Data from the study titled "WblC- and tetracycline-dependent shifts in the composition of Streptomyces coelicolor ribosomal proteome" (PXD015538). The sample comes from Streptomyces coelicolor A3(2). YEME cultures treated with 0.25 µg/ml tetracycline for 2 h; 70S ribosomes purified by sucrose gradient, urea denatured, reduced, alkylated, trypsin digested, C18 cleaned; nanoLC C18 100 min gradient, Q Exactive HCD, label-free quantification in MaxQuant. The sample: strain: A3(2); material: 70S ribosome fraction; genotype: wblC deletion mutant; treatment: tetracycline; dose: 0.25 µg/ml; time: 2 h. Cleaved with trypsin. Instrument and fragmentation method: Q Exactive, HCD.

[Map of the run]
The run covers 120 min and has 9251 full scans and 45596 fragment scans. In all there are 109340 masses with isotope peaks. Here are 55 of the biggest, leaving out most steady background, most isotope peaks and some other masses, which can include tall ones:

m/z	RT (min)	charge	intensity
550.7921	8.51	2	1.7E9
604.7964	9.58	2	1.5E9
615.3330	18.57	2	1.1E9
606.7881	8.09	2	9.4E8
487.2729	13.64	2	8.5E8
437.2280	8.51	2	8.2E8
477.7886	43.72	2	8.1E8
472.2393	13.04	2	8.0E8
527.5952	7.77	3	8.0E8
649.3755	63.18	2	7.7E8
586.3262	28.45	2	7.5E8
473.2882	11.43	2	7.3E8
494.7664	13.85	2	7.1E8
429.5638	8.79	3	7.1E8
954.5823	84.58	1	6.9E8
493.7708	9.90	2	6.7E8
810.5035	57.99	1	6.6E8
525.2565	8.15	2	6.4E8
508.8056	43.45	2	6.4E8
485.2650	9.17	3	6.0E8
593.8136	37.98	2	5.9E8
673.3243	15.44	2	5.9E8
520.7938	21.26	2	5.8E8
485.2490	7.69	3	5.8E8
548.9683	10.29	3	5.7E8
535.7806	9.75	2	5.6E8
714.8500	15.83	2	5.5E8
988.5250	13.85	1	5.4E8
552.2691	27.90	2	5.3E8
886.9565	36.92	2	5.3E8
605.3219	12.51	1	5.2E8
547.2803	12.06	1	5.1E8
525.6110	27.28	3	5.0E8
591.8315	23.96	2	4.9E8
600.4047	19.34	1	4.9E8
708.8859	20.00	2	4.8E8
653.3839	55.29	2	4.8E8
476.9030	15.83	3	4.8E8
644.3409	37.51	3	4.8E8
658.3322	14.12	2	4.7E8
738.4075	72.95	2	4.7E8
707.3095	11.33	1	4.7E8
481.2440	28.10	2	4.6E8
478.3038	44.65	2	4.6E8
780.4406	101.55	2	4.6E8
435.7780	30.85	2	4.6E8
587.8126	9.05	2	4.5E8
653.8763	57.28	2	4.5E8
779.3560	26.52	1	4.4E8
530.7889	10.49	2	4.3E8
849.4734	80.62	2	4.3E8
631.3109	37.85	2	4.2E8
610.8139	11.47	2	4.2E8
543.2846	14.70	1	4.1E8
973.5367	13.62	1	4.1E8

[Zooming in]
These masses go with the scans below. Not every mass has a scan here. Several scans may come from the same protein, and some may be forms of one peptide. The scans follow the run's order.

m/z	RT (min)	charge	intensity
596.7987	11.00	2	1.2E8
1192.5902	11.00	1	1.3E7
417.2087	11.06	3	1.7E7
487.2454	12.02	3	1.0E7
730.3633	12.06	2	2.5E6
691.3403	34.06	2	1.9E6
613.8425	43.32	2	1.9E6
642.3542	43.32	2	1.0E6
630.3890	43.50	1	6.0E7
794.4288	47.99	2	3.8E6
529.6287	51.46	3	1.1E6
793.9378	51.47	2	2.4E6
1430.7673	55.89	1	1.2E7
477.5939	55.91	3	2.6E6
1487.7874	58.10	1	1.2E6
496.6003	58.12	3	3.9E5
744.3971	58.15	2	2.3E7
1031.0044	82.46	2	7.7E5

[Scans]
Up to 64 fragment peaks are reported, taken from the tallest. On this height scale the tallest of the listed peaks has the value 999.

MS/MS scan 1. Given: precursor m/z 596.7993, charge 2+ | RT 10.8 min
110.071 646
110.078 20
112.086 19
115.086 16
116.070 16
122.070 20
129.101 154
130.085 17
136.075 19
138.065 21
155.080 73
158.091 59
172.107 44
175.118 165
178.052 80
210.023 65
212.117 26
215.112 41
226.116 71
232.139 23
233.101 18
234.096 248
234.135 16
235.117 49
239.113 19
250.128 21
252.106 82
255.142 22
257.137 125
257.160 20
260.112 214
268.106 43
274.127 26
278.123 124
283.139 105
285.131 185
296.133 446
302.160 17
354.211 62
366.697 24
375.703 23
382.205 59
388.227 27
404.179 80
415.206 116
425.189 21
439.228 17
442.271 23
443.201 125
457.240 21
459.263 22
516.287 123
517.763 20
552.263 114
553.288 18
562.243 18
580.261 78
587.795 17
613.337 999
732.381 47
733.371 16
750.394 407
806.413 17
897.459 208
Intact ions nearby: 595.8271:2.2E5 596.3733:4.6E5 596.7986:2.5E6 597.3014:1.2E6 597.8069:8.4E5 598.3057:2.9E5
Peptide matches:
  GTHFHPGAGVGR (99%)
Protein: Large ribosomal subunit protein bL27 (rpmA, Q9L1I1)
Ion assignments: y1 = 175.12; y2 = 232.14; y4 = 388.23; y5 = 459.26; y6 = 516.29; y7 = 613.34; y8 = 750.39; y8^2+ = 375.70; y9 = 897.46; y10^2+ = 517.76; b3 = 296.13; b4 = 443.20; b5 = 580.26; y1-17 = 158.09; y2-17 = 215.11; y8-17 = 733.37; b3-18 = 278.12; b4-18 = 425.19; b5-18 = 562.24; a4 = 415.21; a5 = 552.26; precursor-18^2+ = 587.80; PG internal = 155.08; PGA internal = 226.12; HP internal = 235.12; TH internal = 239.11; HF-28 internal = 257.14; PGAG internal = 283.14; HF internal = 285.13; PGAGV internal = 382.21; PGAGVG internal = 439.23; immonium H = 110.07; immonium R-17 = 112.09

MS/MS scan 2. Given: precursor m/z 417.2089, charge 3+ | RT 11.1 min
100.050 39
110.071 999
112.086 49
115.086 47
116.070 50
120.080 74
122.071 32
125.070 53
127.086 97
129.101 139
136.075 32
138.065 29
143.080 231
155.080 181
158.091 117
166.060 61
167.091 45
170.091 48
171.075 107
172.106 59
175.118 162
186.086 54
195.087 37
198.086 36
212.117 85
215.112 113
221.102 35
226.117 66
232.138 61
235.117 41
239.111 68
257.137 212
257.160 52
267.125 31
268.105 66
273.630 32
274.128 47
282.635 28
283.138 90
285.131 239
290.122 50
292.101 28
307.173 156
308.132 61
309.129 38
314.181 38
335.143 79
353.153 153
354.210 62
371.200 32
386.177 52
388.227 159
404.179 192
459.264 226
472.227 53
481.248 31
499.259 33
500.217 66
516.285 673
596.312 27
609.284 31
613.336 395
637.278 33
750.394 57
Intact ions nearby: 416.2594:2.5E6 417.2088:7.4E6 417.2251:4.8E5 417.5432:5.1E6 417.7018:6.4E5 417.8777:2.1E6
Compared with scan 1, this peptide measures about 57.02 Da heavier. Shared peaks include that scan's y1, y2, y4, y5, y6, y7 and y8. Moved by the same mass: scan 1's b3 to 353.15, b4 to 500.22, b5 to 637.28.
Peptide matches:
  [+57.0215]-GTHFHPGAGVGR (70%)
  none of these (30%)
Protein: Large ribosomal subunit protein bL27 (rpmA, Q9L1I1), if the peptide is right
Ion assignments: y1 = 175.12; y2 = 232.14; y4 = 388.23; y5 = 459.26; y6 = 516.29; y7 = 613.34; y7^2+ = 307.17; y8 = 750.39; b3 = 353.15; b4 = 500.22; b5 = 637.28; y1-17 = 158.09; y2-17 = 215.11; y3-17 = 314.18; y4-17 = 371.20; y6-17 = 499.26; y7-17 = 596.31; b2-18 = 198.09; b3-18 = 335.14; a4 = 472.23; a5 = 609.28; PG-28 internal = 127.09; PG internal = 155.08; GAG internal = 186.09; TH-18 internal = 221.10; PGA internal = 226.12; HP internal = 235.12; TH internal = 239.11; HF-28 internal = 257.14; PGAG internal = 283.14; HF internal = 285.13; THF internal = 386.18; immonium H = 110.07; immonium R-17 = 112.09; immonium F = 120.08

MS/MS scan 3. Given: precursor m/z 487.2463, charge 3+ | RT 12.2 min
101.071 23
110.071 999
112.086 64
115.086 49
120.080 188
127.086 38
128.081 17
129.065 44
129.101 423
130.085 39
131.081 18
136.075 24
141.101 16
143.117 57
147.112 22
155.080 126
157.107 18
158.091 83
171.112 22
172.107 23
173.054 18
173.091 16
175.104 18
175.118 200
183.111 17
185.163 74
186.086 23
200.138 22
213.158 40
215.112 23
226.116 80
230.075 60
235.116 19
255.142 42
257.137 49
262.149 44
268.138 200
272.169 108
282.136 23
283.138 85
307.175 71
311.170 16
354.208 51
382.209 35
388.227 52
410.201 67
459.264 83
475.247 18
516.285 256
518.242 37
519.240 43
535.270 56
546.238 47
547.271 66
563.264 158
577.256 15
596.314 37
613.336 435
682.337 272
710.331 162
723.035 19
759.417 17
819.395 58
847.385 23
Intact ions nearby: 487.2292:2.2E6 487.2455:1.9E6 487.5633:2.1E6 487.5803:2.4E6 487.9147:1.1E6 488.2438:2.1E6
Compared with scan 1, the neutral mass is about 267.13 Da heavier. The peaks in common include scan 1's y1, y4, y5, y6 and y7. Shifted by that mass: that scan's b3 to 563.26 (b5 here), b4 to 710.33 (b6 here), b5 to 847.39 (b7 here).
Peptide matches:
  [-17.0265]-QRGTHFHPGAGVGR (99%)
Protein: Large ribosomal subunit protein bL27 (rpmA, Q9L1I1)
Ion assignments: y1 = 175.12; y4 = 388.23; y5 = 459.26; y6 = 516.29; y7 = 613.34; y7^2+ = 307.18; b2 = 268.14; b5 = 563.26; b5^2+ = 282.14; b6 = 710.33; b7 = 847.39; y1-18 = 157.11; y1-17 = 158.09; y2-17 = 215.11; y7-17 = 596.31; b5-17 = 546.24; a5 = 535.27; a6 = 682.34; a7 = 819.40; PG-28 internal = 127.09; GA internal = 129.07; PG internal = 155.08; GAG internal = 186.09; PGA internal = 226.12; HP internal = 235.12; PGAG internal = 283.14; HFHP internal = 519.24; immonium Q = 101.07; immonium H = 110.07; immonium R-17 = 112.09; immonium F = 120.08

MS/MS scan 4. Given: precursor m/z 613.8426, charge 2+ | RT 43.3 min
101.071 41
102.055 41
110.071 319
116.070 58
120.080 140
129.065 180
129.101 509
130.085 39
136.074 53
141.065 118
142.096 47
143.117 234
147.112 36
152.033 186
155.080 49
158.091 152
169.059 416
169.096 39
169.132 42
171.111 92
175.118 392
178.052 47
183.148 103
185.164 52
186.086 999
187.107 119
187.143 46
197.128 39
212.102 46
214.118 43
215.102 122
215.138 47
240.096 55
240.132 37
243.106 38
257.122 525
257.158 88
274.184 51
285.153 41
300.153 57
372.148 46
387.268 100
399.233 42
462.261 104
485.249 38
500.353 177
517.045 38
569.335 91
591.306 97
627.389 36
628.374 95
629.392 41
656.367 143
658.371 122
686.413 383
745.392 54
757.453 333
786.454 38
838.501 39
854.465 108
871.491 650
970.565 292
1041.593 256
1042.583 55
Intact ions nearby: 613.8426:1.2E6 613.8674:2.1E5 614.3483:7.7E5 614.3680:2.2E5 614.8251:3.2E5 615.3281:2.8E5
Peptide matches:
  GQAVNAGEILVR (99%)
Protein: Large ribosomal subunit protein bL27 (rpmA, Q9L1I1)
Ion assignments: y1 = 175.12; y2 = 274.18; y3 = 387.27; y4 = 500.35; y5 = 629.39; y6 = 686.41; y7 = 757.45; y8 = 871.49; y9 = 970.57; y10 = 1041.59; b2 = 186.09; b3 = 257.12; y2-17 = 257.16; y8-17 = 854.47; b2-17 = 169.06; b3-17 = 240.10; a2 = 158.09; AG internal = 129.07; AV-28 internal = 143.12; AV internal = 171.11; VN internal = 214.12; NAG internal = 243.11; AVN internal = 285.15; GEI internal = 300.15; NAGE internal = 372.15; immonium Q = 101.07; immonium E = 102.06

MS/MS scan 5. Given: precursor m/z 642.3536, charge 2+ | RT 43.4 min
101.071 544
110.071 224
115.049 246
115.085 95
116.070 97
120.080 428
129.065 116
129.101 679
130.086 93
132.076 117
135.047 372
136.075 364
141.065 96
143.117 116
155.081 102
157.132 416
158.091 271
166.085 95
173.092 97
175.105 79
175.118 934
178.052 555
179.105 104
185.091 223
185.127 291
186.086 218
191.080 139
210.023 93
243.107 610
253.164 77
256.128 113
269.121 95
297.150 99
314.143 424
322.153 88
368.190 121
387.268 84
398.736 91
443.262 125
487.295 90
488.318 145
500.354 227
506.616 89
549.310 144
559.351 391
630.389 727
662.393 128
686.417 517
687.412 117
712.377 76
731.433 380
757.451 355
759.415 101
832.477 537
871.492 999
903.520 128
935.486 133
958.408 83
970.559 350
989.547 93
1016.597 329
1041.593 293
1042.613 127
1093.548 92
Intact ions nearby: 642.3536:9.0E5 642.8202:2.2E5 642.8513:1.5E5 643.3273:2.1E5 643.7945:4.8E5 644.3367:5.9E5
Against scan 4, this peptide measures about 57.02 Da heavier. The two peak together, so the shorter may have broken off the longer in the ion source. Shared peaks include that scan's y1, y3, y4, y6, y7, y8, y9 and y10. Shifted by that mass: that scan's b2 to 243.11 (b3 here), b3 to 314.14 (b4 here).
Peptide matches:
  GGQAVNAGEILVR (99%)
Protein: Large ribosomal subunit protein bL27 (rpmA, Q9L1I1)
Ion assignments: y1 = 175.12; y3 = 387.27; y4 = 500.35; y6 = 686.42; y7 = 757.45; y8 = 871.49; y9 = 970.56; y10 = 1041.59; b2 = 115.05; b3 = 243.11; b4 = 314.14; y1-17 = 158.09; immonium Q = 101.07

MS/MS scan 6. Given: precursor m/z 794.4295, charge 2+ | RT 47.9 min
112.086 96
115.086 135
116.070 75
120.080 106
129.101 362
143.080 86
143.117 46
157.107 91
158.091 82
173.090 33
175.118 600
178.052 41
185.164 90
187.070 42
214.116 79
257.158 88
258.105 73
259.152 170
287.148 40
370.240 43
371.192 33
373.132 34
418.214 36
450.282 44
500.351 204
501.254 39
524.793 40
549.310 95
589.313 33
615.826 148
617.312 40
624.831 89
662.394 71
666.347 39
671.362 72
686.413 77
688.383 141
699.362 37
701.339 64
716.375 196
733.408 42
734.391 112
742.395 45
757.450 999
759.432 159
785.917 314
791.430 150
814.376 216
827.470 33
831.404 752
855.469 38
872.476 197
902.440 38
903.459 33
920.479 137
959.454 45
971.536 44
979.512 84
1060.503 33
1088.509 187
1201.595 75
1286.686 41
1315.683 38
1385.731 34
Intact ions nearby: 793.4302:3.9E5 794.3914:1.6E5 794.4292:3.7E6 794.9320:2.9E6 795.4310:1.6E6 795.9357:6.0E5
Against scan 5, the neutral mass is about 304.15 Da heavier. Shared peaks include that scan's y1, y4, y6 and y7.
Peptide matches:
  RFGGQAVN[+0.9840]AGEILVR (99%)
Protein: Large ribosomal subunit protein bL27 (rpmA, Q9L1I1)
Ion assignments: y1 = 175.12; y4 = 500.35; y6 = 686.41; y7 = 757.45; y8 = 872.48; y9 = 971.54; b4 = 418.21; b6 = 617.31; b7 = 716.38; b8 = 831.40; b9 = 902.44; b10 = 959.45; b11 = 1088.51; b12 = 1201.60; y1-18 = 157.11; y1-17 = 158.09; y2-17 = 257.16; y3-17 = 370.24; b2-17 = 287.15; b8-17 = 814.38; a6 = 589.31; a7 = 688.38; a11 = 1060.50; precursor-17^2+ = 785.92; N[+0.9840]A internal = 187.07; AGE internal = 258.11; AGEI internal = 371.19; N[+0.9840]AGE internal = 373.13; immonium R-17 = 112.09; immonium F = 120.08

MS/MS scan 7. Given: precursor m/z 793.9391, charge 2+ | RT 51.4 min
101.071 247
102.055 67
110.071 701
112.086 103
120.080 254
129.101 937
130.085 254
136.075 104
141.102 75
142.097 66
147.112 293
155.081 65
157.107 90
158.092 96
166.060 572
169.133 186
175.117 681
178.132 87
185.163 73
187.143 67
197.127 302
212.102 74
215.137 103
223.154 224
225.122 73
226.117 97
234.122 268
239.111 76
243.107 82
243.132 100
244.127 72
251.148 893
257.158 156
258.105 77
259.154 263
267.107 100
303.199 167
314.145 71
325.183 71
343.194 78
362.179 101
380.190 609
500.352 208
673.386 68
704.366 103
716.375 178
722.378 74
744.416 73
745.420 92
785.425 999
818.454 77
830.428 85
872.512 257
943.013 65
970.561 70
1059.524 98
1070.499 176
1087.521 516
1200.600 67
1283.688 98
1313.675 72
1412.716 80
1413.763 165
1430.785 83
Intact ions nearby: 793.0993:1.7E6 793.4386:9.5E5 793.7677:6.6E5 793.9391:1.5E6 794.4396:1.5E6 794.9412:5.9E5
Relative to scan 6, the neutral mass is about 0.98 Da lighter. Shared peaks include that scan's b7, y1 and y4. Moved by the same mass: scan 6's b8 to 830.43, b11 to 1087.52, b12 to 1200.60, y9 to 970.56.
Peptide matches:
  RFGGQAVNAGEILVR (99%)
Protein: Large ribosomal subunit protein bL27 (rpmA, Q9L1I1)
Ion assignments: y1 = 175.12; y4 = 500.35; y9 = 970.56; y13 = 1283.69; y14 = 1430.79; b7 = 716.38; b8 = 830.43; b11 = 1087.52; b12 = 1200.60; b13 = 1313.68; y1-18 = 157.11; y1-17 = 158.09; y2-17 = 257.16; y14-17 = 1413.76; b11-17 = 1070.50; a11 = 1059.52; precursor-17^2+ = 785.43; GGQ internal = 243.11; AGE internal = 258.11; GGQA internal = 314.15; immonium Q = 101.07; immonium E = 102.06; immonium R-17 = 112.09; immonium F = 120.08
Probably co-isolated: IHEIQTIEQANQVKAQLEGVK [z=3] - y1 = 147.11; b2 = 251.15; y3 = 303.20; b3 = 380.19; y6 = 673.39; b6 = 722.38; y7 = 744.42; y8 = 872.51

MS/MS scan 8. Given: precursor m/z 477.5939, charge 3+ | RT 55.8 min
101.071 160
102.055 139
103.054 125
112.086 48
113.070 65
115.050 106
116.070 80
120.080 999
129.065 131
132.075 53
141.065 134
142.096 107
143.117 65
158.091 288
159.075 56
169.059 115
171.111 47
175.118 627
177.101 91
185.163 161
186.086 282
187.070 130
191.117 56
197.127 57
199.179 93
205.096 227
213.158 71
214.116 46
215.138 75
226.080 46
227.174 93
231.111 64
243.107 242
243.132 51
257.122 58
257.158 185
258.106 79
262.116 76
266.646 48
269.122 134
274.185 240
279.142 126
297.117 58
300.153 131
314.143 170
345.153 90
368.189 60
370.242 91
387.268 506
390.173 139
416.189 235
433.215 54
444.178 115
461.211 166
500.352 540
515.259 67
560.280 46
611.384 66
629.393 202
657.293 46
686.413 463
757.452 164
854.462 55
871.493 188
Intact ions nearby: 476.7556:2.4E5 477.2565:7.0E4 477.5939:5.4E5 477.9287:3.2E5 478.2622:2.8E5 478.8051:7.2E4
Against scan 5, this peptide measures about 147.07 Da heavier. The peaks in common include that scan's y1, y3, y4, y6, y7 and y8. Shifted by that mass: scan 5's b2 to 262.12 (b3 here), b3 to 390.17 (b4 here), b4 to 461.21 (b5 here).
Peptide matches:
  FGGQAVNAGEILVR (99%)
Protein: Large ribosomal subunit protein bL27 (rpmA, Q9L1I1)
Ion assignments: y1 = 175.12; y2 = 274.19; y3 = 387.27; y4 = 500.35; y5 = 629.39; y6 = 686.41; y7 = 757.45; y8 = 871.49; b2 = 205.10; b3 = 262.12; b4 = 390.17; b5 = 461.21; b6 = 560.28; y1-17 = 158.09; y2-17 = 257.16; y3-17 = 370.24; y5-18 = 611.38; y8-17 = 854.46; b7-17 = 657.29; a2 = 177.10; a5 = 433.22; GG internal = 115.05; AG internal = 129.07; AV-28 internal = 143.12; GE-28 internal = 159.08; GE-18 internal = 169.06; AV internal = 171.11; LV-28 internal = 185.16; GQ internal = 186.09; GE internal = 187.07; IL-28 internal = 199.18; LV internal = 213.16; VN internal = 214.12; EI-28 internal = 215.14; IL internal = 227.17; GGQ internal = 243.11; EI internal = 243.13; GQA internal = 257.12; AGE internal = 258.11; GEI internal = 300.15; GGQA internal = 314.14; immonium Q = 101.07; immonium E = 102.06; immonium R-17 = 112.09; immonium F = 120.08

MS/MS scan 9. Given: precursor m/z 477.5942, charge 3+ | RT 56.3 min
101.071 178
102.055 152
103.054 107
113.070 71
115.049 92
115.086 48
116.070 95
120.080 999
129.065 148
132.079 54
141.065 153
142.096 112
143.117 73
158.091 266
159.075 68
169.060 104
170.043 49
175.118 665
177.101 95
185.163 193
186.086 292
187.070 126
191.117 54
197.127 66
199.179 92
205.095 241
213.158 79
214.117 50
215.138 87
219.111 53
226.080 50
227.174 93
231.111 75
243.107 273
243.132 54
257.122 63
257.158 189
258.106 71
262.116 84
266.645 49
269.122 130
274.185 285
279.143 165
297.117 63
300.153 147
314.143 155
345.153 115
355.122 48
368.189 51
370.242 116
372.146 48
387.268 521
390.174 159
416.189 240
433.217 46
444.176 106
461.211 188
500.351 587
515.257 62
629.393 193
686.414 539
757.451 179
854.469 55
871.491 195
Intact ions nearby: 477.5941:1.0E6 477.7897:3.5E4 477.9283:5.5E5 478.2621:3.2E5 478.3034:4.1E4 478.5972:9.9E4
Same precursor as scan 8. Shared peaks include that scan's y1, y2, y3, y4, y5, y6, y7 and y8.
Peptide matches:
  FGGQAVNAGEILVR (99%)
Protein: Large ribosomal subunit protein bL27 (rpmA, Q9L1I1)
Ion assignments: y1 = 175.12; y2 = 274.19; y3 = 387.27; y4 = 500.35; y5 = 629.39; y6 = 686.41; y7 = 757.45; y8 = 871.49; b2 = 205.10; b3 = 262.12; b4 = 390.17; b5 = 461.21; y1-17 = 158.09; y2-17 = 257.16; y3-17 = 370.24; y8-17 = 854.47; a2 = 177.10; a5 = 433.22; GG internal = 115.05; AG internal = 129.07; GE-28 internal = 159.08; GE-18 internal = 169.06; LV-28 internal = 185.16; GQ internal = 186.09; GE internal = 187.07; IL-28 internal = 199.18; LV internal = 213.16; VN internal = 214.12; EI-28 internal = 215.14; IL internal = 227.17; GGQ internal = 243.11; EI internal = 243.13; GQA internal = 257.12; AGE internal = 258.11; GEI internal = 300.15; GGQA internal = 314.14; NAGE internal = 372.15; immonium Q = 101.07; immonium E = 102.06; immonium F = 120.08

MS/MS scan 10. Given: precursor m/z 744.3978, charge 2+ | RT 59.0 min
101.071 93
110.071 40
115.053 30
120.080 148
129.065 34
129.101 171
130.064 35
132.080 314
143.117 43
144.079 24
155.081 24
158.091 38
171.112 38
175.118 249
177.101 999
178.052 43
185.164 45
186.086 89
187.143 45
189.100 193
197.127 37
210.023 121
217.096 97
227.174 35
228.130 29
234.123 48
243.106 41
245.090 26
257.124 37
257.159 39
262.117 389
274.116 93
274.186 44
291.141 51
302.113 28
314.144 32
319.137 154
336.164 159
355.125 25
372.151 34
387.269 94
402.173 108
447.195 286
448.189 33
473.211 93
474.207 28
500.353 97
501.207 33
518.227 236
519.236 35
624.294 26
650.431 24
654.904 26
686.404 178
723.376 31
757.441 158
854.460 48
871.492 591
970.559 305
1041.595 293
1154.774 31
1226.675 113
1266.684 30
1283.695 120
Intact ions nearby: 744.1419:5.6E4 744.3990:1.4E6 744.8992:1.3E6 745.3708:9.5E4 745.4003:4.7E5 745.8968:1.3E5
Relative to scan 9, this peptide measures about 57.02 Da heavier. The peaks in common include that scan's y1, y2, y3, y4 and y8. Shifted by that mass: that scan's b2 to 262.12, b3 to 319.14, b4 to 447.20, b5 to 518.23.
Peptide matches:
  [+57.0215]-FGGQAVNAGEILVR (85%)
  none of these (15%)
Protein: Large ribosomal subunit protein bL27 (rpmA, Q9L1I1)
Ion assignments: y1 = 175.12; y2 = 274.19; y3 = 387.27; y4 = 500.35; y8 = 871.49; y9 = 970.56; y10 = 1041.60; y12 = 1226.68; y13 = 1283.70; b2 = 262.12; b3 = 319.14; b4 = 447.20; b5 = 518.23; y1-17 = 158.09; y2-17 = 257.16; y8-17 = 854.46; b5-17 = 501.21; a1 = 177.10; a2 = 234.12; a3 = 291.14; AG internal = 129.07; AV-28 internal = 143.12; AV internal = 171.11; GQ internal = 186.09; IL internal = 227.17; GGQ internal = 243.11; GQA internal = 257.12; GGQA internal = 314.14; NAGE internal = 372.15; immonium Q = 101.07; immonium F = 120.08

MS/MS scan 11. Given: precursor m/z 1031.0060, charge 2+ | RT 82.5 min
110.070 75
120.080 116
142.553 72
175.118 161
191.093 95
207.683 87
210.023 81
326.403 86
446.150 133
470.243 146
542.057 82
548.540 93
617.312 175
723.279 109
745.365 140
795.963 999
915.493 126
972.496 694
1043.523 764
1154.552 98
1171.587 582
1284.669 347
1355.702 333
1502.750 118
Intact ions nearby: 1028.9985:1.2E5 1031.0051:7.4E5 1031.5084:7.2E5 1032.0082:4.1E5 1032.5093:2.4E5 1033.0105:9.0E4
Peptide matches:
  GGDDTLFALQAGAVQFGTHR (99%)
Protein: Large ribosomal subunit protein bL27 (rpmA, Q9L1I1)
Ion assignments: y1 = 175.12; y4 = 470.24; y5 = 617.31; y6 = 745.37; y9 = 972.50; y10 = 1043.52; y11 = 1171.59; y12 = 1284.67; y13 = 1355.70; b5 = 446.15; y11-17 = 1154.55; immonium H = 110.07; immonium F = 120.08

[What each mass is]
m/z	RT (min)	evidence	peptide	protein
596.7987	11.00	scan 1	GTHFHPGAGVGR	rpmA
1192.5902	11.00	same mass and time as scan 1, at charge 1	GTHFHPGAGVGR	rpmA
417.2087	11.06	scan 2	[+57.0215]-GTHFHPGAGVGR (uncertain)	rpmA, if the peptide is right
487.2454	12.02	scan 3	[-17.0265]-QRGTHFHPGAGVGR	rpmA
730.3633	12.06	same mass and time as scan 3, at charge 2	[-17.0265]-QRGTHFHPGAGVGR	rpmA
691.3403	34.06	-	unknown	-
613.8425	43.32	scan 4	GQAVNAGEILVR	rpmA
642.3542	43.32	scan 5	GGQAVNAGEILVR	rpmA
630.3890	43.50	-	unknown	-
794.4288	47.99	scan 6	RFGGQAVN[+0.9840]AGEILVR	rpmA
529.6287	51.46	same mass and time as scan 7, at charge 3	RFGGQAVNAGEILVR	rpmA
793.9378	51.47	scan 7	RFGGQAVNAGEILVR	rpmA
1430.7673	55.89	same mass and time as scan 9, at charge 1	FGGQAVNAGEILVR	rpmA
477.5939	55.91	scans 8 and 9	FGGQAVNAGEILVR	rpmA
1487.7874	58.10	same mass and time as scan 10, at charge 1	[+57.0215]-FGGQAVNAGEILVR	rpmA
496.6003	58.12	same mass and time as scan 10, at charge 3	[+57.0215]-FGGQAVNAGEILVR	rpmA
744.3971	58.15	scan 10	[+57.0215]-FGGQAVNAGEILVR	rpmA
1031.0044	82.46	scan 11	GGDDTLFALQAGAVQFGTHR	rpmA

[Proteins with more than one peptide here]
- Scans 1, 3, 4, 5, 6, 7, 8, 9, 10 and 11: 7 peptides of Large ribosomal subunit protein bL27 (rpmA, Q9L1I1). These scans cover residues 25-73 of its 84 residues. Scan 2 may belong here too.